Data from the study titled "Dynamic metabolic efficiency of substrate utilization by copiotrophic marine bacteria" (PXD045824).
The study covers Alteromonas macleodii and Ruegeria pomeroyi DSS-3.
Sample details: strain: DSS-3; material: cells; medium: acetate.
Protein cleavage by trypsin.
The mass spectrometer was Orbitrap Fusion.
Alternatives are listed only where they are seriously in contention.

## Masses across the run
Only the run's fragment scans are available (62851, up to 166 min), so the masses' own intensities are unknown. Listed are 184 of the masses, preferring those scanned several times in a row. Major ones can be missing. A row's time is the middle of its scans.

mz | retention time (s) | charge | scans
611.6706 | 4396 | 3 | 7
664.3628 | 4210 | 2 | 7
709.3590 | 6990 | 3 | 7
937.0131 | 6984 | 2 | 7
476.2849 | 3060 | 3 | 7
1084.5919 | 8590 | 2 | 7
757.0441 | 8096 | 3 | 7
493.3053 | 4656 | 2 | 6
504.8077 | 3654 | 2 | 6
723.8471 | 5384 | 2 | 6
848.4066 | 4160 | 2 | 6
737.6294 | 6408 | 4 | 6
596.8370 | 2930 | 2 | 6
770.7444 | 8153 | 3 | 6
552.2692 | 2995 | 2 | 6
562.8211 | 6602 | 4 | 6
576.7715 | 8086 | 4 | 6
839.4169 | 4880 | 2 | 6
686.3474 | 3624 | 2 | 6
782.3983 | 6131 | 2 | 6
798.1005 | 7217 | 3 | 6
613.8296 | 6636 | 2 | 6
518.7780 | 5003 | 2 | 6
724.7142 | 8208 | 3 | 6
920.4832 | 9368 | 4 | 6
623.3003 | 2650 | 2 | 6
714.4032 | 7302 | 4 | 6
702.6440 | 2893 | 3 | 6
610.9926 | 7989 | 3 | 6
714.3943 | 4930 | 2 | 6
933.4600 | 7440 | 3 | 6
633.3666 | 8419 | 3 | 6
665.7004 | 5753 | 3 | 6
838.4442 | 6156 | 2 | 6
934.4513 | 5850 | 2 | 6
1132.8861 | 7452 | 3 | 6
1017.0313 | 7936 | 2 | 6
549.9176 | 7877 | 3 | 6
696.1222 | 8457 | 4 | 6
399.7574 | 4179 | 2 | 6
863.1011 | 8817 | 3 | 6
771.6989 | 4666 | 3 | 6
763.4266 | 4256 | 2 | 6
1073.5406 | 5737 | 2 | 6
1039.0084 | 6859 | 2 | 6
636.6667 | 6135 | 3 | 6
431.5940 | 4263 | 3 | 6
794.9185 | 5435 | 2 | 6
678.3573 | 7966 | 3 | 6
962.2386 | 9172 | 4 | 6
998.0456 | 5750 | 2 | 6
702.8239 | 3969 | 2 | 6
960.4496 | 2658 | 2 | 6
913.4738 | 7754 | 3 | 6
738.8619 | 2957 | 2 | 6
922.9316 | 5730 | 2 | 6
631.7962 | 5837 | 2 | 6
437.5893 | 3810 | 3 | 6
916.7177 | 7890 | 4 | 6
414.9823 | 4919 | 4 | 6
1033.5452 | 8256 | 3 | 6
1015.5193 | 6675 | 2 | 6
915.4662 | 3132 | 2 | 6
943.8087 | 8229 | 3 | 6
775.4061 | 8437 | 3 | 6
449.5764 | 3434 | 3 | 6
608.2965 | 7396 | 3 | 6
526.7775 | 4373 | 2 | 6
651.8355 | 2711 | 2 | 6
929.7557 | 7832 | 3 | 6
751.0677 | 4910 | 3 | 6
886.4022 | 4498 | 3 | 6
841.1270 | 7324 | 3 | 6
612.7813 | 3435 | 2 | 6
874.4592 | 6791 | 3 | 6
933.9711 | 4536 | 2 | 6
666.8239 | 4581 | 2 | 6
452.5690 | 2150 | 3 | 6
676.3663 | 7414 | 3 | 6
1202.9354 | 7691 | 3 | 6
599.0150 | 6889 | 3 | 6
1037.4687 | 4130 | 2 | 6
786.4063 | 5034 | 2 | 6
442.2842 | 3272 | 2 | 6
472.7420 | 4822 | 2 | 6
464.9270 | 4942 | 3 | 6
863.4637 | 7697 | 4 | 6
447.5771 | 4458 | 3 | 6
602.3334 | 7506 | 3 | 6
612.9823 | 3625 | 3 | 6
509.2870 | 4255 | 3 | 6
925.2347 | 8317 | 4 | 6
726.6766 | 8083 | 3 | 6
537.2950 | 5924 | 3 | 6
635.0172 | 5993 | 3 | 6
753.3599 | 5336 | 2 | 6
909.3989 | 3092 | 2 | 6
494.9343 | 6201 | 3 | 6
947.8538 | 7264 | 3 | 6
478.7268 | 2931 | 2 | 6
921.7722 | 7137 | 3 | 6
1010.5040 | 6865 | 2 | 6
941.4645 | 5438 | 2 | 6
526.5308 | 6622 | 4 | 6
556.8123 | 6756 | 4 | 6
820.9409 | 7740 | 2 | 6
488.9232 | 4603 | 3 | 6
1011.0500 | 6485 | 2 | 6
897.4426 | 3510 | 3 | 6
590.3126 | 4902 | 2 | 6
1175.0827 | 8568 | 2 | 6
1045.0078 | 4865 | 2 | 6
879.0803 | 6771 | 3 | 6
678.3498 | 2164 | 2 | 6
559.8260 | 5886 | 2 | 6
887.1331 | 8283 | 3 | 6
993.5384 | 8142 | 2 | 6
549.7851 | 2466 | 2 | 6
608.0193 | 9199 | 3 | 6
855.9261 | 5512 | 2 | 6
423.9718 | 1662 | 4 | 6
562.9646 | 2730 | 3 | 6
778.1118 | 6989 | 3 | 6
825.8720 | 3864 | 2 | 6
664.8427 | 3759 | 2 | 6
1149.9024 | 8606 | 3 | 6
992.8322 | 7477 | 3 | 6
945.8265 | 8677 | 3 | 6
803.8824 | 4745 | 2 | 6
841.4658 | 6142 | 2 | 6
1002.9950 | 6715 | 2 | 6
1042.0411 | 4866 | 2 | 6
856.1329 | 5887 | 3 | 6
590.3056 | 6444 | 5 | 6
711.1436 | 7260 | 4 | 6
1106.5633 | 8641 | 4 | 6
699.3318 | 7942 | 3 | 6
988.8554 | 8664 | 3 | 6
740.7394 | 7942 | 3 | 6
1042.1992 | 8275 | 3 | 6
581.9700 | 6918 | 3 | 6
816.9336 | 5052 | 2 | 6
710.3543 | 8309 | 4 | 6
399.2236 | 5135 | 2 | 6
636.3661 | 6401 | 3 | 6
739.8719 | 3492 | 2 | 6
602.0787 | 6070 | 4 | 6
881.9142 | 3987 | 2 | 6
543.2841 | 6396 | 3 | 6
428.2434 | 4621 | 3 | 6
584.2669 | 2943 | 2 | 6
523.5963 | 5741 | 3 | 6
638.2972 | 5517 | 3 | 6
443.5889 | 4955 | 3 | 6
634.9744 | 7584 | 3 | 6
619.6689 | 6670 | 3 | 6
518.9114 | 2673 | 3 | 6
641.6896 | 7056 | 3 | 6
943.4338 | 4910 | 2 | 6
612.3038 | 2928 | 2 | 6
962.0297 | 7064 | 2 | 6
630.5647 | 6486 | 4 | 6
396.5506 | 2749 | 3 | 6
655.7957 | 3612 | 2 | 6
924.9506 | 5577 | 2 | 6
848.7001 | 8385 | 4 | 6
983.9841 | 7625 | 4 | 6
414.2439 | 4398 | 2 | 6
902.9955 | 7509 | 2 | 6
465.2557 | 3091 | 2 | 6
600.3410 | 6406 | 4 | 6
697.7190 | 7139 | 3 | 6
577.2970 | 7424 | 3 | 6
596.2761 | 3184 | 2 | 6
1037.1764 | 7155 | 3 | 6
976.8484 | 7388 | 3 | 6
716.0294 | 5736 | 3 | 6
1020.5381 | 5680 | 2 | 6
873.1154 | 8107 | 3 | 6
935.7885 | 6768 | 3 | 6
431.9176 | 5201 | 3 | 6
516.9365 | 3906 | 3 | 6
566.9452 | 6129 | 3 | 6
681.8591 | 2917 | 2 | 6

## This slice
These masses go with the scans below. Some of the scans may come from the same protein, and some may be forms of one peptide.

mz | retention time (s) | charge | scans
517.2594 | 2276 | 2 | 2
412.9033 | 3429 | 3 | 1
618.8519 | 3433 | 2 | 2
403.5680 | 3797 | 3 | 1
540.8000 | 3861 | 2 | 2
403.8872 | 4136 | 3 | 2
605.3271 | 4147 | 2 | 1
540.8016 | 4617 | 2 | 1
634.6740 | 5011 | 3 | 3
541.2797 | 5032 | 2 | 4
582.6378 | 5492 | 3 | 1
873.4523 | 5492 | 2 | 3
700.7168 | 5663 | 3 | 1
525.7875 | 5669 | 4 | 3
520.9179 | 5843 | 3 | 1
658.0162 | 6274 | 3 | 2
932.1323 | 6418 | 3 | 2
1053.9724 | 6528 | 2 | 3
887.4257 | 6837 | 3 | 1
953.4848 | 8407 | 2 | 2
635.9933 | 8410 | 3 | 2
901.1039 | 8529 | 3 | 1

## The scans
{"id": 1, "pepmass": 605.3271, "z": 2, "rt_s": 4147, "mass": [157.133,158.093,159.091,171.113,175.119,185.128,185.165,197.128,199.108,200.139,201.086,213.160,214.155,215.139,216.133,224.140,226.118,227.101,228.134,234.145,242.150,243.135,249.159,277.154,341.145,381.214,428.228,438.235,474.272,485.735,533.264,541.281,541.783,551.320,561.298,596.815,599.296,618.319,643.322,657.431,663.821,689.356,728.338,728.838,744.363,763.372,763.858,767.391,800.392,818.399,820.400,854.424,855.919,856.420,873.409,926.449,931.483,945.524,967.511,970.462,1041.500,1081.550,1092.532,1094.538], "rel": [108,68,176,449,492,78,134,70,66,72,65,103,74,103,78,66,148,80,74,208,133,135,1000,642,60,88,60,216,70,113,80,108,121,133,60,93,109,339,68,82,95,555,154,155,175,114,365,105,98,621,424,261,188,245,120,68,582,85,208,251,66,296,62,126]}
Best candidate: KNLSSELGFSK (firm, 99%)
From: Adenylyl-sulfate kinase (sat, Q5LV02)
Peak assignments: 216.133 y(2)-H2O+, 226.118 b(2)-NH3+, 234.145 y(2)+, 381.214 y(3)+, 438.235 y(4)+, 541.281 y(10)++, 541.783 y(10)++ isotope, 551.320 y(5)+, 596.815 precursor-NH3++, 767.391 y(7)+, 854.424 y(8)+, 967.511 y(9)+, 1081.550 y(10)+
Probably mixed in: VAAPETSAYFR, 2+, precursor 606.31. Ions: 171.113 b(2)+, 175.119 y(1)+, 242.150 b(3)+, 643.322 y(5)+, 744.363 y(6)+, 873.409 y(7)+, 970.462 y(8)+, 1041.500 y(9)+

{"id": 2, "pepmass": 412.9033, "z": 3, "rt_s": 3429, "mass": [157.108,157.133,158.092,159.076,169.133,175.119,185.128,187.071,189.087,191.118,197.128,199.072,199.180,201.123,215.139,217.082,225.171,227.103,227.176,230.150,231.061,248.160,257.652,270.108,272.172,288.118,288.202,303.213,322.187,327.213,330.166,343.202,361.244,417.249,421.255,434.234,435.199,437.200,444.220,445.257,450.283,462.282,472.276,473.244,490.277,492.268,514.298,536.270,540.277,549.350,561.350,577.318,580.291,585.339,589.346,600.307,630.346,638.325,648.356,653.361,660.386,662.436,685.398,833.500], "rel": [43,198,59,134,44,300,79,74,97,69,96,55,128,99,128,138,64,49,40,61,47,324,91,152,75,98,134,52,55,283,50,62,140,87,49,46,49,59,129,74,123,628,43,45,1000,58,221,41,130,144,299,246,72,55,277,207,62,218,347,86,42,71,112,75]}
Best candidate: RIGYVASEITK (firm, 99%)
From: Adenylyl-sulfate kinase (sat, Q5LV02)
Peak assignments: 230.150 y(2)-H2O+, 248.160 y(2)+, 270.108 ASE-H2O internal, 288.118 ASE internal, 327.213 b(3)+, 330.166 SEI internal, 361.244 y(3)+, 462.282 a(4)+, 472.276 y(4)-H2O+, 490.277 b(4)+, 561.350 a(5)+, 577.318 y(5)+, 589.346 b(5)+, 630.346 y(6)-H2O+, 648.356 y(6)+, 660.386 b(6)+
Probably mixed in: ADDTGNLVFRK, 3+, precursor 412.55. Ions: 187.071 b(2)+, 303.213 y(2)+, 450.283 y(3)+, 549.350 y(4)+, 662.436 y(5)+, 833.500 y(7)+

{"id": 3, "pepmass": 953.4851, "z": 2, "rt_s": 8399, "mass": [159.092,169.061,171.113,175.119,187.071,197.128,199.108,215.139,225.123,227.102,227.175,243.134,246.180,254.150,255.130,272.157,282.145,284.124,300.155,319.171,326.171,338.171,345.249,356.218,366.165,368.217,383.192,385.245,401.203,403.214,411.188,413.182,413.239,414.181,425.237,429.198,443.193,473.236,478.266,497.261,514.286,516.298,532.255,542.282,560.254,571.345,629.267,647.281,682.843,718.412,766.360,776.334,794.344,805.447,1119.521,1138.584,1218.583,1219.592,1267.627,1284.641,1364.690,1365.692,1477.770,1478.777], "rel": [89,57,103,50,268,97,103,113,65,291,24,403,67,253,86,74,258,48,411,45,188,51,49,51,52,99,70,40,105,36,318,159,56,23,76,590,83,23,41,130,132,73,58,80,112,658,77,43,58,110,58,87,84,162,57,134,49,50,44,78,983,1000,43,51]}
Best candidate: EGLEIPEWFSFPEVVK (firm, 99%)
From: Adenylyl-sulfate kinase (sat, Q5LV02)
Peak assignments: 159.092 imm(W), 169.061 b(2)-H2O+, 171.113 GL internal, 187.071 b(2)+, 199.108 PE-CO internal, 215.139 LE-CO internal, 225.123 LE-H2O internal, 227.102 PE internal, 243.134 LE internal, 246.180 y(2)+, 272.157 a(3)+, 282.145 b(3)-H2O+, 300.155 b(3)+, 326.171 PEV internal, 345.249 y(3)+, 356.218 LEI internal, 401.203 a(4)+, 411.188 b(4)-H2O+, 413.182 PEW internal, 413.239 GLEI internal, 425.237 PEVV internal, 429.198 b(4)+, 473.236 FPEV internal, 514.286 a(5)+, 542.282 b(5)+, 560.254 PEWF internal, 571.345 y(5)+, 647.281 PEWFS internal, 682.843 y(11)++, 718.412 y(6)+, 805.447 y(7)+, 1138.584 y(9)+, 1267.627 y(10)+, 1364.690 y(11)+, 1365.692 y(11)+ isotope, 1477.770 y(12)+, 1478.777 y(12)+ isotope

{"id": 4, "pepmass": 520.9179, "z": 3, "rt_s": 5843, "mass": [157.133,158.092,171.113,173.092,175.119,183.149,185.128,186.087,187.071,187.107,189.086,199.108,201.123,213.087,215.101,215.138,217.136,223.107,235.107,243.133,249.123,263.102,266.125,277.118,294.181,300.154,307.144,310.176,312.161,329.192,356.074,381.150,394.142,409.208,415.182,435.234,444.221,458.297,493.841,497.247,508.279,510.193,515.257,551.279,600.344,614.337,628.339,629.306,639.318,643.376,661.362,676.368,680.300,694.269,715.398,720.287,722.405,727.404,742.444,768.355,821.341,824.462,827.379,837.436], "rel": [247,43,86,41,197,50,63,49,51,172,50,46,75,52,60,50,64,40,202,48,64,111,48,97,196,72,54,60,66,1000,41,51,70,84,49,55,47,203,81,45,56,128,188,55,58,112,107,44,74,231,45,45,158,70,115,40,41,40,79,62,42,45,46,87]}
Best candidate: HQDEIGLEMVDFK (good, 90%)
From: Adenylyl-sulfate kinase (sat, Q5LV02)
Peak assignments: 266.125 b(2)+, 294.181 y(2)+, 381.150 b(3)+, 409.208 y(3)+, 508.279 y(4)+, 510.193 b(4)+, 639.318 y(5)+, 680.300 b(6)+, 768.355 y(6)+
Probably mixed in: DFMLENAVGQPTIK, 3+, precursor 521.60. Ions: 263.102 b(2)+, 394.142 b(3)+, 458.297 y(4)+, 643.376 y(6)+, 742.444 y(7)+

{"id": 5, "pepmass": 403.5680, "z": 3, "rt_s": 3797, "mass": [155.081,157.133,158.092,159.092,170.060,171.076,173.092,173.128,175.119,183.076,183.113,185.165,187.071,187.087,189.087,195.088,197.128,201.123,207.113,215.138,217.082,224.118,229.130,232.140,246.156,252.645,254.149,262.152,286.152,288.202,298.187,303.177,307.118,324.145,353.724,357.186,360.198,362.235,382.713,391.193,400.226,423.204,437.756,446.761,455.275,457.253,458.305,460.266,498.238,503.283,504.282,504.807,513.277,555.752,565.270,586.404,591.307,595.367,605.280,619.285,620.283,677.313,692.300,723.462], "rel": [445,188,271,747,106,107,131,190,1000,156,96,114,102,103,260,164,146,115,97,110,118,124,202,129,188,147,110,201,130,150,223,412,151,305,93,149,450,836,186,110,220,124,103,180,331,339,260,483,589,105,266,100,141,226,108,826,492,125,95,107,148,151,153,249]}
Best candidate: EAVWHGLIRK (good, 90%)
From: Adenylyl-sulfate kinase (sat, Q5LV02)
Peak assignments: 159.092 imm(W), 173.092 a(2)+, 183.076 b(2)-H2O+, 353.724 y(6)-NH3++, 362.235 y(6)++, 446.761 y(7)-NH3++, 455.275 y(7)++, 504.807 y(8)++, 586.404 y(5)+, 605.280 b(5)-H2O+, 723.462 y(6)+

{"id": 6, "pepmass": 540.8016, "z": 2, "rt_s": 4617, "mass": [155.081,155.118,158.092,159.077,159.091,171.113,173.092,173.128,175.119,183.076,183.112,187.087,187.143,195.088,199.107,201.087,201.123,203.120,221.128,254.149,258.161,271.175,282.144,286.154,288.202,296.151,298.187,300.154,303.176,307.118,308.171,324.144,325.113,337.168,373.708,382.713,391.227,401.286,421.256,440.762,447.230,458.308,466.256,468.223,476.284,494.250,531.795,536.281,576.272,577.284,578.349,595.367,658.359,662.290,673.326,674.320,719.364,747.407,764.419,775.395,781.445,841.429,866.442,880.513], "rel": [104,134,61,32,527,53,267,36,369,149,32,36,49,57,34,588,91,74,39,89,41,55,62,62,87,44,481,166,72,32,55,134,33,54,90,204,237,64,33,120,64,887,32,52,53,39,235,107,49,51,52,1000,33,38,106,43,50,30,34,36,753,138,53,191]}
Relative to scan 5, this peptide measures about 128.09 Da lighter. Shifted by that mass, divided by the ion's charge: that scan's y(5)+ to 458.308 (y(4)+ here), y(6)+ to 595.367 (y(5)+ here), y(6)++ to 298.187 (y(5)++ here), y(7)++ to 391.227 (y(6)++ here), y(8)++ to 440.762 (y(7)++ here).
Best candidate: EAVWHGLIR (firm, 99%)
From: Adenylyl-sulfate kinase (sat, Q5LV02)
Peak assignments: 158.092 y(1)-NH3+, 159.091 imm(W), 171.113 AV internal, 173.092 a(2)+, 175.119 y(1)+, 183.076 b(2)-H2O+, 195.088 HG internal, 201.087 b(2)+, 258.161 VW-CO internal, 271.175 y(2)-NH3+, 282.144 b(3)-H2O+, 286.154 VW internal, 288.202 y(2)+, 296.151 WH-CO internal, 298.187 y(5)++, 300.154 b(3)+, 308.171 HGL internal, 324.144 WH internal, 382.713 y(6)-NH3++, 391.227 y(6)++, 401.286 y(3)+, 421.256 HGLI internal, 440.762 y(7)++, 458.308 y(4)+, 468.223 b(4)-H2O+, 476.284 y(8)++, 494.250 AVWH internal, 531.795 precursor-H2O++, 595.367 y(5)+, 764.419 y(6)-NH3+, 775.395 b(7)-H2O+, 781.445 y(6)+, 880.513 y(7)+

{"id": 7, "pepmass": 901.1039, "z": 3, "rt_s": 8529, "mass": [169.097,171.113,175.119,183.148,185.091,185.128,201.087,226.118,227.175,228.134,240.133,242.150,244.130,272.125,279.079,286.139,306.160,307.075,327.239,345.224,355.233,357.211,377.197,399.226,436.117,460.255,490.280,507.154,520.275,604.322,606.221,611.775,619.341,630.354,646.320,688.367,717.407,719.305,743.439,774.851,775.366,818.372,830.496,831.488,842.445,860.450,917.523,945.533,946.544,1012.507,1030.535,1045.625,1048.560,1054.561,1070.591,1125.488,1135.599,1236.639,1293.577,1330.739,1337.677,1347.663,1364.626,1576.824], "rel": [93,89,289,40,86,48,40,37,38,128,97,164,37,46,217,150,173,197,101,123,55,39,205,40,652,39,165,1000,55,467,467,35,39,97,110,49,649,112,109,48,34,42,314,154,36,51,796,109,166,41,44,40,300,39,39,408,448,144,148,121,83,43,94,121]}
Best candidate: C(pyrocam)YEAVLDKYPAATTSMSLLNLAMR (fair, 75%)
From: Adenylyl-sulfate kinase (sat, Q5LV02), if the peptide is right
Peak assignments: 169.097 PA internal, 171.113 AV internal, 175.119 y(1)+, 185.128 LA internal, 201.087 EA internal, 227.175 LL internal, 228.134 LN internal, 240.133 PAA internal, 244.130 DK internal, 279.079 a(2)+, 306.160 y(2)+, 307.075 b(2)+, 357.211 LDK internal, 377.197 y(3)+, 399.226 AVLD internal, 436.117 b(3)+, 460.255 KYPA internal, 490.280 y(4)+, 507.154 b(4)+, 520.275 LDKY internal, 604.322 y(5)+, 606.221 b(5)+, 611.775 b(10)++, 717.407 y(6)+, 719.305 b(6)+, 774.851 b(14)-H2O++, 818.372 b(15)-H2O++, 830.496 y(7)+, 917.523 y(8)+, 1048.560 y(9)+, 1125.488 b(9)+, 1135.599 y(10)+, 1236.639 y(11)+, 1293.577 b(11)+, 1337.677 y(12)+, 1364.626 b(12)+, 1576.824 y(15)+

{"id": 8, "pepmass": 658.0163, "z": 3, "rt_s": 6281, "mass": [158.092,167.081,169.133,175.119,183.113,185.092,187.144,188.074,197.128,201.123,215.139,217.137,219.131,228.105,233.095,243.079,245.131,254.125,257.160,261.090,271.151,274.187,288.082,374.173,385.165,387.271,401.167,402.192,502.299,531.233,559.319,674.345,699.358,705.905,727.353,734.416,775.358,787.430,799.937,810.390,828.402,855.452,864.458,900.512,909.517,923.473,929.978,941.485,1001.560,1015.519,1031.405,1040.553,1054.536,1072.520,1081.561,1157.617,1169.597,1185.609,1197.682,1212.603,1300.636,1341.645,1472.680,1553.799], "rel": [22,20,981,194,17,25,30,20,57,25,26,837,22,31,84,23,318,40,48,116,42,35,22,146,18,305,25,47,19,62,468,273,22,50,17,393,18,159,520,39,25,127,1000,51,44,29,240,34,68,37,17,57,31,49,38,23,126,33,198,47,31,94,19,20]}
Best candidate: LMEMGGRPVTLLDGDIVR (firm, 99%)
From: Adenylyl-sulfate kinase (sat, Q5LV02)
Peak assignments: 158.092 y(1)-NH3+, 169.133 PV-CO internal, 175.119 y(1)+, 183.113 VT-H2O internal, 187.144 TL-CO internal, 197.128 PV internal, 201.123 VT internal, 215.139 TL internal, 217.137 a(2)+, 233.095 ME-CO internal, 243.079 ME-H2O internal, 245.131 b(2)+, 257.160 y(2)-NH3+, 261.090 ME internal, 271.151 GGR internal, 274.187 y(2)+, 288.082 DGD internal, 374.173 b(3)+, 387.271 y(3)+, 401.167 LDGD internal, 402.192 MGGR internal, 502.299 y(4)+, 559.319 y(5)+, 674.345 y(6)+, 705.905 y(13)++, 734.416 y(14)++, 775.358 b(7)+, 787.430 y(7)+, 799.937 y(15)++, 855.452 y(16)-H2O++, 864.458 y(16)++, 900.512 y(8)+, 929.978 y(17)++, 1001.560 y(9)+, 1072.520 b(10)+, 1157.617 a(11)+, 1185.609 b(11)+, 1197.682 y(11)+

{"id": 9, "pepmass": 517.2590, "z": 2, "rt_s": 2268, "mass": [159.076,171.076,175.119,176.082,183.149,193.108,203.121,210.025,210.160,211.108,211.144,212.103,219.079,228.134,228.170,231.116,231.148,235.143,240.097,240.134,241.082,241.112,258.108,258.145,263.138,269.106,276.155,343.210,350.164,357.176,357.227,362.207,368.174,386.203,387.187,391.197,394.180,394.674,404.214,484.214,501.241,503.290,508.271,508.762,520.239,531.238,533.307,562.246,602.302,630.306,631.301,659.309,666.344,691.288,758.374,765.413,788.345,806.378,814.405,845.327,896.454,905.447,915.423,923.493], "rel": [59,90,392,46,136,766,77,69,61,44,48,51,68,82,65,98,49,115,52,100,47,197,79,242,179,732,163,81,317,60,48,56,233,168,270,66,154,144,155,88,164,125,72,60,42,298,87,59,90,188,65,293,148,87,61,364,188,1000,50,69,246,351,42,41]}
Best candidate: HMVYVQEK (firm, 99%)
From: Adenylyl-sulfate kinase (sat, Q5LV02)
Peak assignments: 241.112 a(2)+, 258.145 y(2)-H2O+, 269.106 b(2)+, 276.155 y(2)+, 350.164 b(3)-H2O+, 357.176 VQE internal, 362.207 VYV internal, 368.174 b(3)+, 386.203 y(3)-H2O+, 387.187 y(3)-NH3+, 391.197 YVQ internal, 394.180 MVY internal, 404.214 y(3)+, 520.239 YVQE internal, 531.238 b(4)+, 630.306 b(5)+, 666.344 y(5)+, 765.413 y(6)+, 896.454 y(7)+
Probably mixed in: KVFGTPNDR, 2+, precursor 517.27. Ions: 175.119 y(1)+, 228.170 b(2)+, 501.241 y(4)+, 533.307 b(5)+, 659.309 y(6)+, 806.378 y(7)+, 905.447 y(8)+

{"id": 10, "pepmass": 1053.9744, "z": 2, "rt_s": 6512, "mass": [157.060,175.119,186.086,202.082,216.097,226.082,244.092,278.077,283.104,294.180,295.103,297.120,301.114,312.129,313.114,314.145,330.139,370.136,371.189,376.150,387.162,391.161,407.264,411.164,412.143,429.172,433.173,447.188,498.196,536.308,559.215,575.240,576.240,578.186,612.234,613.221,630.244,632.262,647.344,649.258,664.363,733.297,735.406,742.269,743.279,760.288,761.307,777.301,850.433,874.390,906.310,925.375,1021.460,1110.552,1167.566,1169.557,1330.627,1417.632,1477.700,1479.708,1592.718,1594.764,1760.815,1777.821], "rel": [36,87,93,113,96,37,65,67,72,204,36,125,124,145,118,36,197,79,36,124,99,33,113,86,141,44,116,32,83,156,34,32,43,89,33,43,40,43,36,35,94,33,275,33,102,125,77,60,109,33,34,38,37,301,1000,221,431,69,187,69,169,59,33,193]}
Best candidate: NSQGQDFYGPYDAQELFK (firm, 99%)
From: Adenylyl-sulfate kinase (sat, Q5LV02)
Peak assignments: 186.086 QG internal, 202.082 b(2)+, 216.097 SQ internal, 244.092 QD internal, 294.180 y(2)+, 301.114 GQD internal, 312.129 b(3)-H2O+, 313.114 b(3)-NH3+, 314.145 QGQ internal, 330.139 b(3)+, 370.136 b(4)-NH3+, 371.189 QEL internal, 376.150 PYD internal, 387.162 b(4)+, 391.161 QDF internal, 407.264 y(3)+, 429.172 QGQD internal, 433.173 GPYD internal, 447.188 PYDA internal, 498.196 b(5)-NH3+, 536.308 y(4)+, 575.240 PYDAQ internal, 612.234 b(6)-H2O+, 613.221 b(6)-NH3+, 630.244 b(6)+, 647.344 y(5)-NH3+, 664.363 y(5)+, 735.406 y(6)+, 760.288 b(7)-NH3+, 777.301 b(7)+, 850.433 y(7)+, 1110.552 y(9)+, 1167.566 y(10)+, 1330.627 y(11)+, 1477.700 y(12)+, 1592.718 y(13)+, 1777.821 y(15)+

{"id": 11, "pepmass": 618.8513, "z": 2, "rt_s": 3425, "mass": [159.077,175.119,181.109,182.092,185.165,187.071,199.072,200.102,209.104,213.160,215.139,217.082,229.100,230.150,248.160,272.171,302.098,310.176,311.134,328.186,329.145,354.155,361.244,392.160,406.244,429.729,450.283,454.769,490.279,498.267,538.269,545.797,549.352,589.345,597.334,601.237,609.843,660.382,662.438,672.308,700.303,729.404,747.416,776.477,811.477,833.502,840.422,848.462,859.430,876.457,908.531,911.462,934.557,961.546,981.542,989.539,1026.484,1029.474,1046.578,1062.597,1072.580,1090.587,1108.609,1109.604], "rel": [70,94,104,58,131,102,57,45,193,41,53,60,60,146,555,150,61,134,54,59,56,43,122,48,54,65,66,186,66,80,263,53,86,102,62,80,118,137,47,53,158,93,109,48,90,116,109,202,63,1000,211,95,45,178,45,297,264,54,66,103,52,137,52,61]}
Same neutral mass as scan 2, in a different charge state and at about the same time. Shared peaks include scan 2's b(4)+, b(5)+, b(6)+, y(2)+ and y(3)+.
Best candidate: RIGYVASEITK (firm, 99%)
From: Adenylyl-sulfate kinase (sat, Q5LV02)
Peak assignments: 159.077 AS internal, 199.072 SE-H2O internal, 215.139 IT internal, 217.082 SE internal, 230.150 y(2)-H2O+, 248.160 y(2)+, 361.244 y(3)+, 429.729 b(8)-H2O++, 490.279 b(4)+, 545.797 b(10)++, 589.345 b(5)+, 609.843 precursor-H2O++, 660.382 b(6)+, 729.404 b(7)-H2O+, 747.416 b(7)+, 848.462 a(8)+, 859.430 b(8)-NH3+, 876.457 b(8)+, 961.546 a(9)+, 989.539 b(9)+, 1062.597 a(10)+, 1072.580 b(10)-H2O+, 1090.587 b(10)+
Probably mixed in: ADDTGNLVFRK, 2+, precursor 618.32. Ions: 187.071 b(2)+, 302.098 b(3)+, 450.283 y(3)+, 549.352 y(4)+, 662.438 y(5)+, 776.477 y(6)+, 833.502 y(7)+

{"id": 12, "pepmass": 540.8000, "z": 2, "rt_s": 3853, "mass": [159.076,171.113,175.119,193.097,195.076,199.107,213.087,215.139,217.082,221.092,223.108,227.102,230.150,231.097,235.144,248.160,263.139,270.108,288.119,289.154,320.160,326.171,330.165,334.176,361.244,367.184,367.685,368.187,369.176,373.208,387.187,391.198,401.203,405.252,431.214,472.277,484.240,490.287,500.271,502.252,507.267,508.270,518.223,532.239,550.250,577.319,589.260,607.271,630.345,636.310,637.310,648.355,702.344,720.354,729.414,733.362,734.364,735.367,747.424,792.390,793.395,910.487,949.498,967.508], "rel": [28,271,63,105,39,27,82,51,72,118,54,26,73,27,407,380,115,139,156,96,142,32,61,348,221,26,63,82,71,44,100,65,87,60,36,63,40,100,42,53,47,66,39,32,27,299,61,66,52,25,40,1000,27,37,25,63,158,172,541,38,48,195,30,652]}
Against scan 11, the neutral mass is about 156.10 Da lighter. Recurring here: that scan's y(2)+ and y(3)+. Moved by the same mass: that scan's b(4)+ to 334.176 (b(3)+ here), b(8)+ to 720.354 (b(7)+ here).
Best candidate: IGYVASEITK (firm, 99%)
From: Adenylyl-sulfate kinase (sat, Q5LV02)
Peak assignments: 159.076 AS internal, 171.113 b(2)+, 193.097 GY-CO internal, 215.139 IT internal, 217.082 SE internal, 221.092 GY internal, 230.150 y(2)-H2O+, 235.144 YV-CO internal, 248.160 y(2)+, 263.139 YV internal, 270.108 ASE-H2O internal, 288.119 ASE internal, 320.160 GYV internal, 330.165 SEI internal, 334.176 b(3)+, 361.244 y(3)+, 387.187 VASE internal, 391.198 GYVA internal, 401.203 ASEI internal, 431.214 SEIT internal, 472.277 y(4)-H2O+, 490.287 y(4)+, 577.319 y(5)+, 630.345 y(6)-H2O+, 648.355 y(6)+, 702.344 b(7)-H2O+, 720.354 b(7)+, 729.414 y(7)-H2O+, 747.424 y(7)+, 910.487 y(8)+, 949.498 y(9)-H2O+, 967.508 y(9)+

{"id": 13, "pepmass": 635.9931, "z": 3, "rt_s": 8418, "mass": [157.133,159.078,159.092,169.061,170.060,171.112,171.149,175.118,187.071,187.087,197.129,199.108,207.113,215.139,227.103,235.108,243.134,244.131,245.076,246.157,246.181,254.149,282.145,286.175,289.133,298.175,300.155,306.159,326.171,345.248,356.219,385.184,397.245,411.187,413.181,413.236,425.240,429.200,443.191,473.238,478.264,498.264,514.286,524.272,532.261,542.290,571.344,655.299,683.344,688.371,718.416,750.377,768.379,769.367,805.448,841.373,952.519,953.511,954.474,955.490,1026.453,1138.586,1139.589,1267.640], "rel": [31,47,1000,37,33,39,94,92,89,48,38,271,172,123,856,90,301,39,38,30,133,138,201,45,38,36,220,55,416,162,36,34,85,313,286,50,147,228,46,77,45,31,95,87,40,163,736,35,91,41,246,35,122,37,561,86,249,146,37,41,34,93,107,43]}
The same neutral mass as scan 3, at another charge and at about the same time. Recurring here: scan 3's b(5)+, y(2)+, y(3)+, y(5)+, y(6)+, y(7)+, y(9)+ and y(10)+.
Best candidate: EGLEIPEWFSFPEVVK (firm, 99%)
From: Adenylyl-sulfate kinase (sat, Q5LV02)
Peak assignments: 159.078 a(2)+, 159.092 imm(W), 169.061 b(2)-H2O+, 171.112 GL internal, 187.071 b(2)+, 199.108 PE-CO internal, 207.113 FS-CO internal, 215.139 LE-CO internal, 227.103 PE internal, 235.108 FS internal, 243.134 LE internal, 246.181 y(2)+, 282.145 b(3)-H2O+, 286.175 y(5)++, 300.155 b(3)+, 326.171 PEV internal, 345.248 y(3)+, 356.219 LEI internal, 411.187 b(4)-H2O+, 413.181 PEW internal, 425.240 PEVV internal, 429.200 b(4)+, 473.238 FPEV internal, 514.286 a(5)+, 524.272 b(5)-H2O+, 542.290 b(5)+, 571.344 y(5)+, 718.416 y(6)+, 750.377 b(7)-H2O+, 768.379 b(7)+, 805.448 y(7)+, 952.519 y(8)+, 954.474 b(8)+, 1138.586 y(9)+, 1139.589 y(9)+ isotope, 1267.640 y(10)+

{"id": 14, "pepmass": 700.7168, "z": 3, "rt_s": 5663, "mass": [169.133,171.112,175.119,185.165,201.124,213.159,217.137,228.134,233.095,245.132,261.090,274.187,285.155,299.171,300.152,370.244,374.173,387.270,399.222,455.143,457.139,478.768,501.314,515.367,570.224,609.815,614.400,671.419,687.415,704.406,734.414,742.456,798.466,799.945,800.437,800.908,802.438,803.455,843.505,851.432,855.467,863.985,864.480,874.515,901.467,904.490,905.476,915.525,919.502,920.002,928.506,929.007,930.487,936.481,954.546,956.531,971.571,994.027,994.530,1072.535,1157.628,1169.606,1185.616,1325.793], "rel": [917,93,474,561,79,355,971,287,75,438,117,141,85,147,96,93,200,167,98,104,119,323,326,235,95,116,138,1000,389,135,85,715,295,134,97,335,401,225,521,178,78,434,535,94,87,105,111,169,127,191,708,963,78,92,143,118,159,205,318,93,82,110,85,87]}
Relative to scan 8, this peptide measures about 128.10 Da heavier. The peaks in common include scan 8's b(2)+, b(3)+, b(10)+ and b(11)+. Moved by the same mass, divided by the ion's charge: scan 8's y(3)+ to 515.367 (y(4)+ here), y(5)+ to 687.415 (y(6)+ here), y(6)+ to 802.438 (y(7)+ here), y(7)+ to 915.525 (y(8)+ here), y(14)++ to 798.466 (y(15)++ here).
Best candidate: LMEMGGRPVTLLDGDIVRK (firm, 99%)
From: Adenylyl-sulfate kinase (sat, Q5LV02)
Peak assignments: 217.137 a(2)+, 245.132 b(2)+, 374.173 b(3)+, 399.222 LLDG internal, 515.367 y(4)+, 687.415 y(6)+, 798.466 y(15)++, 802.438 y(7)+, 855.467 y(16)-NH3++, 863.985 y(16)++, 864.480 y(16)++ isotope, 915.525 y(8)+, 919.502 y(17)-H2O++, 920.002 y(17)-H2O++ isotope, 928.506 y(17)++, 929.007 y(17)++ isotope, 994.027 y(18)++, 994.530 y(18)++ isotope, 1072.535 b(10)+, 1185.616 b(11)+

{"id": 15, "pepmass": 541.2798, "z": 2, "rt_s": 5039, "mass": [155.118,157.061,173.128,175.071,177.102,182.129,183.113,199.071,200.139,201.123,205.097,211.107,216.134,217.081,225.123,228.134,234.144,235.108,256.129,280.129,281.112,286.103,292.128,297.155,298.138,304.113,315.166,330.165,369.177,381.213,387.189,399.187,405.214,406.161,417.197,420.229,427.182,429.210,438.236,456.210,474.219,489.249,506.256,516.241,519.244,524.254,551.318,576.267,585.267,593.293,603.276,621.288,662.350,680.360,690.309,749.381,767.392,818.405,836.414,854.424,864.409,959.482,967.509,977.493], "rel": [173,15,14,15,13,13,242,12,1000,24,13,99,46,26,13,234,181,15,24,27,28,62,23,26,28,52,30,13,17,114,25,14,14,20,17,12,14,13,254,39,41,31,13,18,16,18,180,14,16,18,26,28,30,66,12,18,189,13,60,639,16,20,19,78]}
Relative to scan 1, the neutral mass is about 128.09 Da lighter. Recurring here: scan 1's y(2)+, y(3)+, y(4)+, y(5)+, y(7)+, y(8)+ and y(9)+.
Best candidate: NLSSELGFSK (firm, 99%)
From: Adenylyl-sulfate kinase (sat, Q5LV02)
Peak assignments: 157.061 SS-H2O internal, 173.128 LS-CO internal, 175.071 SS internal, 177.102 GF-CO internal, 183.113 LS-H2O internal, 199.071 SE-H2O internal, 200.139 a(2)+, 201.123 LS internal, 205.097 GF internal, 211.107 b(2)-NH3+, 216.134 y(2)-H2O+, 217.081 SE internal, 228.134 b(2)+, 234.144 y(2)+, 235.108 FS internal, 286.103 SSE-H2O internal, 292.128 GFS internal, 297.155 b(3)-H2O+, 298.138 b(3)-NH3+, 304.113 SSE internal, 315.166 b(3)+, 330.165 SEL internal, 381.213 y(3)+, 387.189 SELG internal, 405.214 LGFS internal, 417.197 LSSE internal, 438.236 y(4)+, 551.318 y(5)+, 662.350 y(6)-H2O+, 680.360 y(6)+, 749.381 y(7)-H2O+, 767.392 y(7)+, 836.414 y(8)-H2O+, 854.424 y(8)+, 967.509 y(9)+

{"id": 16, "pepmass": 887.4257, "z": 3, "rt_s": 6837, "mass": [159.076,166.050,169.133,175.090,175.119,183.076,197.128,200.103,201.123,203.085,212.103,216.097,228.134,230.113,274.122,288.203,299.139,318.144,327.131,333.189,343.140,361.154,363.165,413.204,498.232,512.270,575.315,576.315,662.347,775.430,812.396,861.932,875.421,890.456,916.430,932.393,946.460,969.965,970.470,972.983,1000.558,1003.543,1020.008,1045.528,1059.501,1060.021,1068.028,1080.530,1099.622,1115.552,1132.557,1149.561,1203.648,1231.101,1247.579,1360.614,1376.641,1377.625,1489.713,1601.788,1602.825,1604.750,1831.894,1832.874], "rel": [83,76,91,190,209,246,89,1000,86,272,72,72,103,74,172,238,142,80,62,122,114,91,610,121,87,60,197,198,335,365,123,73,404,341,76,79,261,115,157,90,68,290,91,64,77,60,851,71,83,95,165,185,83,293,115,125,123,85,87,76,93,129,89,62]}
Best candidate: AQYYPVSEVPEGDTVLDISGTELR + a sodium ion in place of a proton (+21.982 Da) (site open) (good, 90%)
From: Adenylyl-sulfate kinase (sat, Q5LV02)
Peak assignments: 159.076 GT internal, 169.133 PV-CO internal, 175.119 y(1)+, 183.076 b(2)-NH3+, 197.128 PV internal, 200.103 b(2)+, 201.123 TV internal, 288.203 y(2)+, 299.139 YY-CO internal, 327.131 YY internal, 363.165 b(3)+, 413.204 PVSE internal, 512.270 PVSEV internal, 575.315 y(5)+, 662.347 y(6)+, 775.430 y(7)+, 812.396 y(15)++, 861.932 y(16)++, 890.456 y(8)+, 969.965 y(18)++, 970.470 y(18)++ isotope, 1003.543 y(9)+, 1068.028 y(20)++, 1149.561 y(21)++, 1203.648 y(11)+, 1231.101 y(22)++

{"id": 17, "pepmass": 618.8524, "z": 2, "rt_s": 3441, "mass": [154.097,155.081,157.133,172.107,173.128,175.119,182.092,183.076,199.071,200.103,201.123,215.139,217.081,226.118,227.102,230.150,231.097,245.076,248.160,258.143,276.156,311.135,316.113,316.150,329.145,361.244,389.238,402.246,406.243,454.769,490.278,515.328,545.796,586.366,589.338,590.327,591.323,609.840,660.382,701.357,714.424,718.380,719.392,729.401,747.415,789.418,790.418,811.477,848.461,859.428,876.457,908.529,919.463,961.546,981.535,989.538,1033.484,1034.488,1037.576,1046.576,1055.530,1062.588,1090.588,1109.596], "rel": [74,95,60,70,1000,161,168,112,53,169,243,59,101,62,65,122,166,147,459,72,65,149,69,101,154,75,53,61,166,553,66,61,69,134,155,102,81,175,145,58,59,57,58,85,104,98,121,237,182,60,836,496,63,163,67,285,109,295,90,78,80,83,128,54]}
The same neutral mass as scan 2, at another charge and at about the same time. The peaks in common include scan 2's b(4)+, b(6)+, y(2)+ and y(3)+.
Best candidate: RIGYVASEITK (firm, 99%)
From: Adenylyl-sulfate kinase (sat, Q5LV02)
Peak assignments: 230.150 y(2)-H2O+, 248.160 y(2)+, 258.143 VAS internal, 361.244 y(3)+, 490.278 b(4)+, 545.796 b(10)++, 609.840 precursor-H2O++, 660.382 b(6)+, 729.401 b(7)-H2O+, 747.415 b(7)+, 848.461 a(8)+, 859.428 b(8)-NH3+, 876.457 b(8)+, 961.546 a(9)+, 989.538 b(9)+, 1062.588 y(10)-H2O+, 1090.588 b(10)+

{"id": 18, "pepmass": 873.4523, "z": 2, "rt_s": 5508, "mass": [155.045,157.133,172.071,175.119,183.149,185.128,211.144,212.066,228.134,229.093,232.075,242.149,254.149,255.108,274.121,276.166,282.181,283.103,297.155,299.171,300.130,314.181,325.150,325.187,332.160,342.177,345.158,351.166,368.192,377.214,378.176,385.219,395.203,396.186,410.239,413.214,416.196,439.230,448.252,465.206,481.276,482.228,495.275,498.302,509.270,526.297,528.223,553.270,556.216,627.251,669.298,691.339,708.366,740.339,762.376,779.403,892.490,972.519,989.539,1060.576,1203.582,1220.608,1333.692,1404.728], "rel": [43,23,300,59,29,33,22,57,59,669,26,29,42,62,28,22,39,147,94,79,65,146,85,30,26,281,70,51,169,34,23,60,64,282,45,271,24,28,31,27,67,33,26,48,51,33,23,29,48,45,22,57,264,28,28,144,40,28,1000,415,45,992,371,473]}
Best candidate: NGGIAIC(cam)APIAPYATTR (firm, 99%)
From: Adenylyl-sulfate kinase (sat, Q5LV02)
Peak assignments: 155.045 b(2)-NH3+, 157.133 IA-CO internal, 172.071 b(2)+, 175.119 y(1)+, 183.149 PI-CO internal, 185.128 IA internal, 211.144 PI internal, 212.066 b(3)-NH3+, 228.134 GGI internal, 229.093 b(3)+, 232.075 C(cam)A internal, 242.149 GIA internal, 274.121 IC(cam) internal, 276.166 y(2)+, 282.181 API internal, 299.171 GGIA internal, 314.181 a(4)+, 325.150 b(4)-NH3+, 332.160 APY internal, 342.177 b(4)+, 345.158 AIC(cam) internal, 377.214 y(3)+, 385.219 a(5)+, 395.203 b(5)-H2O+, 396.186 b(5)-NH3+, 413.214 b(5)+, 416.196 AIC(cam)A internal, 448.252 y(4)+, 495.275 y(9)++, 498.302 a(6)+, 509.270 b(6)-NH3+, 526.297 b(6)+, 669.298 b(7)-NH3+, 691.339 y(6)-NH3+, 708.366 y(6)+, 740.339 b(8)-NH3+, 762.376 y(7)-NH3+, 779.403 y(7)+, 892.490 y(8)+, 972.519 y(9)-NH3+, 989.539 y(9)+, 1060.576 y(10)+, 1203.582 y(11)-NH3+, 1220.608 y(11)+, 1333.692 y(12)+, 1404.728 y(13)+

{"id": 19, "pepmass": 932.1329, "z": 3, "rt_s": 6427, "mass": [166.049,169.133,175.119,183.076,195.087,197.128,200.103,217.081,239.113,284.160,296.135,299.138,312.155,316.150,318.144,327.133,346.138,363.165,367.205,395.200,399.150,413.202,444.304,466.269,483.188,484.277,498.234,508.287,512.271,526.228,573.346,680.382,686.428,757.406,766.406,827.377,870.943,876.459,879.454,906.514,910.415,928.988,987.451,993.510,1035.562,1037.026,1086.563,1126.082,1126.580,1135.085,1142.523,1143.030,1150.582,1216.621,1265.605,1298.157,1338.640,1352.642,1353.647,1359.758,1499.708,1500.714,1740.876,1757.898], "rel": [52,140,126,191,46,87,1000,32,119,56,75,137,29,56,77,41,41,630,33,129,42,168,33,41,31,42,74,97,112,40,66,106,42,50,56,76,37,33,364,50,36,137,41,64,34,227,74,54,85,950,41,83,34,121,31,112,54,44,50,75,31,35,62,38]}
Compared with scan 16, the neutral mass is about 134.12 Da heavier. Shared peaks include that scan's b(2)+, b(3)+ and y(1)+. Moved by the same mass, divided by the ion's charge: scan 16's y(15)++ to 879.454 (y(16)++ here), y(16)++ to 928.988 (y(17)++ here), y(18)++ to 1037.026 (y(19)++ here), y(20)++ to 1135.085 (y(21)++ here), y(21)++ to 1216.621 (y(22)++ here).
Best candidate: AQYYPVSEVPEGDTVLDISGTELRR (firm, 99%)
From: Adenylyl-sulfate kinase (sat, Q5LV02)
Peak assignments: 169.133 PV-CO internal, 175.119 y(1)+, 183.076 b(2)-NH3+, 197.128 PV internal, 200.103 b(2)+, 217.081 SE internal, 284.160 PVS internal, 299.138 YY-CO internal, 316.150 VSE internal, 327.133 YY internal, 346.138 b(3)-NH3+, 363.165 b(3)+, 399.150 PEGD internal, 413.202 PVSE internal, 444.304 y(3)+, 466.269 y(8)++, 498.234 a(4)+, 512.271 PVSEV internal, 526.228 b(4)+, 573.346 y(4)+, 680.382 y(12)++, 757.406 y(14)-H2O++, 766.406 y(14)++, 870.943 y(16)-NH3++, 879.454 y(16)++, 928.988 y(17)++, 993.510 y(18)++, 1037.026 y(19)++, 1086.563 y(20)++, 1126.082 y(21)-H2O++, 1126.580 y(21)-NH3++, 1135.085 y(21)++, 1216.621 y(22)++, 1298.157 y(23)++, 1359.758 y(12)+, 1740.876 y(16)-NH3+, 1757.898 y(16)+
Probably mixed in: THGVLPVDGPFGDFSDDEGYIAQAKR, 3+, precursor 931.11. Ions: 239.113 b(2)+, 296.135 b(3)+, 395.200 b(4)+, 508.287 b(5)+, 686.428 y(6)+, 876.459 b(9)+, 906.514 y(8)+, 1035.562 y(9)+, 1150.582 y(10)+, 1265.605 y(11)+, 1352.642 y(12)+, 1499.708 y(13)+

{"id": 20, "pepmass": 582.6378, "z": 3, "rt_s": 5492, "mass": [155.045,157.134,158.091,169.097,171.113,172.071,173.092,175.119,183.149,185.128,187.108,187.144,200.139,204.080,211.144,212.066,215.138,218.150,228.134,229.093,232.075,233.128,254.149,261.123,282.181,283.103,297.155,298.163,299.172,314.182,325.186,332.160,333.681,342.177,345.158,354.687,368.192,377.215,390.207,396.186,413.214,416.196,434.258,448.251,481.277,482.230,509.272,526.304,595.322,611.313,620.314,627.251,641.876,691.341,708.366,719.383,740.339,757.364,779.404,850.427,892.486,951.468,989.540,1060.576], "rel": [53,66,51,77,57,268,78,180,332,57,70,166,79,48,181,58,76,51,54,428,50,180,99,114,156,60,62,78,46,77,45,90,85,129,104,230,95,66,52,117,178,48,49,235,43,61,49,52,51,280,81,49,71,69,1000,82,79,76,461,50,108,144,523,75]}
The same neutral mass as scan 18, at another charge and at about the same time. The peaks in common include scan 18's y(1)+, y(3)+, y(4)+, y(6)+, y(7)+, y(8)+, y(9)+ and y(10)+.
Best candidate: NGGIAIC(cam)APIAPYATTR (firm, 99%)
From: Adenylyl-sulfate kinase (sat, Q5LV02)
Peak assignments: 155.045 b(2)-NH3+, 157.134 IA-CO internal, 158.091 y(1)-NH3+, 169.097 AP internal, 171.113 GI internal, 172.071 b(2)+, 173.092 AT internal, 175.119 y(1)+, 183.149 PI-CO internal, 185.128 IA internal, 204.080 C(cam)A-CO internal, 211.144 PI internal, 212.066 b(3)-NH3+, 228.134 GGI internal, 229.093 b(3)+, 232.075 C(cam)A internal, 233.128 PY-CO internal, 261.123 PY internal, 282.181 API internal, 297.155 y(5)-H2O++, 299.172 GGIA internal, 314.182 a(4)+, 332.160 APY internal, 342.177 b(4)+, 345.158 AIC(cam) internal, 354.687 y(6)++, 377.215 y(3)+, 390.207 y(7)++, 396.186 b(5)-NH3+, 413.214 b(5)+, 416.196 AIC(cam)A internal, 448.251 y(4)+, 509.272 b(6)-NH3+, 611.313 y(5)+, 691.341 y(6)-NH3+, 708.366 y(6)+, 740.339 b(8)-NH3+, 757.364 b(8)+, 779.404 y(7)+, 892.486 y(8)+, 989.540 y(9)+, 1060.576 y(10)+

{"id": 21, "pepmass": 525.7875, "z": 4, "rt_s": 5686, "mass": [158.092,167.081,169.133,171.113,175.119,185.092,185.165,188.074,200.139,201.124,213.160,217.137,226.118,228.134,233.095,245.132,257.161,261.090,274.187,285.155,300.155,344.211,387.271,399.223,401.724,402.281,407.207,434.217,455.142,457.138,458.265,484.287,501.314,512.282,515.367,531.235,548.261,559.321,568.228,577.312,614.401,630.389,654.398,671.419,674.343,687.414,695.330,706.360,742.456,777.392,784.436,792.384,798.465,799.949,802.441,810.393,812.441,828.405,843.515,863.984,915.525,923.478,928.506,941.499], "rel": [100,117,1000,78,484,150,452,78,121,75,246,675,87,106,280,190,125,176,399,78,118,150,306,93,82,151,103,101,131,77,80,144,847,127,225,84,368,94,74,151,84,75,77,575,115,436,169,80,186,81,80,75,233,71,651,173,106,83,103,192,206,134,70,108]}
The same neutral mass as scan 14, at another charge and at about the same time. Shared peaks include that scan's b(2)+, y(4)+, y(6)+, y(7)+, y(8)+, y(15)++, y(16)++ and y(17)++.
Best candidate: LMEMGGRPVTLLDGDIVRK (firm, 99%)
From: Adenylyl-sulfate kinase (sat, Q5LV02)
Peak assignments: 217.137 a(2)+, 245.132 b(2)+, 344.211 y(6)++, 399.223 LLDG internal, 401.724 y(7)++, 402.281 y(3)+, 458.265 y(8)++, 484.287 DIVR internal, 515.367 y(4)+, 630.389 y(5)+, 687.414 y(6)+, 784.436 y(7)-H2O+, 798.465 y(15)++, 802.441 y(7)+, 863.984 y(16)++, 915.525 y(8)+, 928.506 y(17)++

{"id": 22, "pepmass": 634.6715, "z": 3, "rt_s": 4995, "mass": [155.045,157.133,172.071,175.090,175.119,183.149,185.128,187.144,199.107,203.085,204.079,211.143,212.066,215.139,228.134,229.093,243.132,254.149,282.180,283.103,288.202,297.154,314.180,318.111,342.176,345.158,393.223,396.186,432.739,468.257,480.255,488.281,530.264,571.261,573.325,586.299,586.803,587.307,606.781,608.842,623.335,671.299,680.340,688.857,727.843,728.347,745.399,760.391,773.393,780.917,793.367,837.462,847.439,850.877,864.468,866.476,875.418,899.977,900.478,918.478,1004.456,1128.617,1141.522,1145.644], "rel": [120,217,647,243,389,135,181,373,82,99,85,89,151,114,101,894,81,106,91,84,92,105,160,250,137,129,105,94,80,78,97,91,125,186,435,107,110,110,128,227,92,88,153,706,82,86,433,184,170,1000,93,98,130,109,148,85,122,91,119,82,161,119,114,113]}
Against scan 20, this peptide measures about 156.10 Da heavier. Recurring here: that scan's b(2)+, b(3)+, b(4)+ and y(1)+. Shifted by that mass, divided by the ion's charge: scan 20's y(6)+ to 864.468 (y(7)+ here), y(6)++ to 432.739 (y(7)++ here), y(7)++ to 468.257 (y(8)++ here), y(9)+ to 1145.644 (y(10)+ here).
Best candidate: NGGIAIC(cam)APIAPYATTRR (firm, 99%)
From: Adenylyl-sulfate kinase (sat, Q5LV02)
Peak assignments: 155.045 b(2)-NH3+, 157.133 IA-CO internal, 172.071 b(2)+, 175.119 y(1)+, 183.149 PI-CO internal, 185.128 IA internal, 211.143 PI internal, 212.066 b(3)-NH3+, 228.134 GGI internal, 229.093 b(3)+, 282.180 API internal, 314.180 a(4)+, 342.176 b(4)+, 345.158 AIC(cam) internal, 396.186 b(5)-NH3+, 432.739 y(7)++, 468.257 y(8)++, 573.325 y(10)++, 608.842 y(11)++, 680.340 y(12)-NH3++, 688.857 y(12)++, 745.399 y(13)++, 780.917 y(14)++, 837.462 y(15)++, 847.439 y(7)-NH3+, 864.468 y(7)+, 918.478 y(8)-NH3+, 1128.617 y(10)-NH3+, 1145.644 y(10)+
Probably mixed in: MADMLEAHEDHMVFAR, 3+, precursor 634.95. Ions: 203.085 b(2)+, 318.111 b(3)+, 393.223 y(3)+, 623.335 y(5)+, 760.391 y(6)+, 875.418 y(7)+, 1004.456 y(8)+, 1141.522 y(9)+

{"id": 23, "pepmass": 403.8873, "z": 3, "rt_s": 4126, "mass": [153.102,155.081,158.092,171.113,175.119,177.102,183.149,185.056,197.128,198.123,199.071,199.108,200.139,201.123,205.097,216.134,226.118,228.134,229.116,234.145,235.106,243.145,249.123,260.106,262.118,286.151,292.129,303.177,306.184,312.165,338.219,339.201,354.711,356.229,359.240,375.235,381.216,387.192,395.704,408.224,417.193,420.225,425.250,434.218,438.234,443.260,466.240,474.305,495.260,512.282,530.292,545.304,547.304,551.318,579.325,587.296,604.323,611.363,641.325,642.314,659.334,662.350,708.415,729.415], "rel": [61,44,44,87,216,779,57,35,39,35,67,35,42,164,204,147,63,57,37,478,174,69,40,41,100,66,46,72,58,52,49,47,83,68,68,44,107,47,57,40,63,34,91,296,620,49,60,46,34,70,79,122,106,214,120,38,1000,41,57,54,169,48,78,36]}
The same neutral mass as scan 1, at another charge and at about the same time. The peaks in common include that scan's y(2)+, y(3)+, y(4)+ and y(5)+.
Best candidate: KNLSSELGFSK (firm, 99%)
From: Adenylyl-sulfate kinase (sat, Q5LV02)
Peak assignments: 216.134 y(2)-H2O+, 226.118 b(2)-NH3+, 234.145 y(2)+, 243.145 b(2)+, 292.129 GFS internal, 338.219 b(3)-H2O+, 339.201 b(3)-NH3+, 356.229 b(3)+, 381.216 y(3)+, 420.225 y(4)-H2O+, 425.250 b(4)-H2O+, 438.234 y(4)+, 443.260 b(4)+, 512.282 b(5)-H2O+, 530.292 b(5)+, 551.318 y(5)+, 641.325 b(6)-H2O+, 642.314 b(6)-NH3+, 659.334 b(6)+, 662.350 y(6)-H2O+

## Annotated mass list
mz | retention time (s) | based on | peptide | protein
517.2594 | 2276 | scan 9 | HMVYVQEK | sat
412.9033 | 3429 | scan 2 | RIGYVASEITK | sat
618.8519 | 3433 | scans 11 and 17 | RIGYVASEITK | sat
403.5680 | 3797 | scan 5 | EAVWHGLIRK | sat
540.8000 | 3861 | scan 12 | IGYVASEITK | sat
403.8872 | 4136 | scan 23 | KNLSSELGFSK | sat
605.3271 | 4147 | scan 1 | KNLSSELGFSK | sat
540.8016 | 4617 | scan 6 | EAVWHGLIR | sat
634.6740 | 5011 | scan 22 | NGGIAIC(cam)APIAPYATTRR | sat
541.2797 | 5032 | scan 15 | NLSSELGFSK | sat
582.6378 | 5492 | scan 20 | NGGIAIC(cam)APIAPYATTR | sat
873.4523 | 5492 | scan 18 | NGGIAIC(cam)APIAPYATTR | sat
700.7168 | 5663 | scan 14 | LMEMGGRPVTLLDGDIVRK | sat
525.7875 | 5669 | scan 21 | LMEMGGRPVTLLDGDIVRK | sat
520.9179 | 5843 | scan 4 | HQDEIGLEMVDFK | sat
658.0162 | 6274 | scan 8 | LMEMGGRPVTLLDGDIVR | sat
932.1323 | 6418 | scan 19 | AQYYPVSEVPEGDTVLDISGTELRR | sat
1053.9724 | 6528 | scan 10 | NSQGQDFYGPYDAQELFK | sat
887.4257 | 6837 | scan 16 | AQYYPVSEVPEGDTVLDISGTELR + a sodium ion in place of a proton (+21.982 Da) (site open) | sat
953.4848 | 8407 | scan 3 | EGLEIPEWFSFPEVVK | sat
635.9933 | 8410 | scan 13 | EGLEIPEWFSFPEVVK | sat
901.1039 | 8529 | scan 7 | C(pyrocam)YEAVLDKYPAATTSMSLLNLAMR (uncertain) | sat, if the peptide is right

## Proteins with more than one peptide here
- Scans 1, 2, 3, 4, 5, 6, 8, 9, 10, 11, 12, 13, 14, 15, 16, 17, 18, 19, 20, 21, 22 and 23: 16 peptides of Adenylyl-sulfate kinase (sat, Q5LV02). These scans cover residues 269-278, 297-314, 316-361, 365-380, 417-445 and 454-482 of its 569 residues. Scan 7 may belong here too.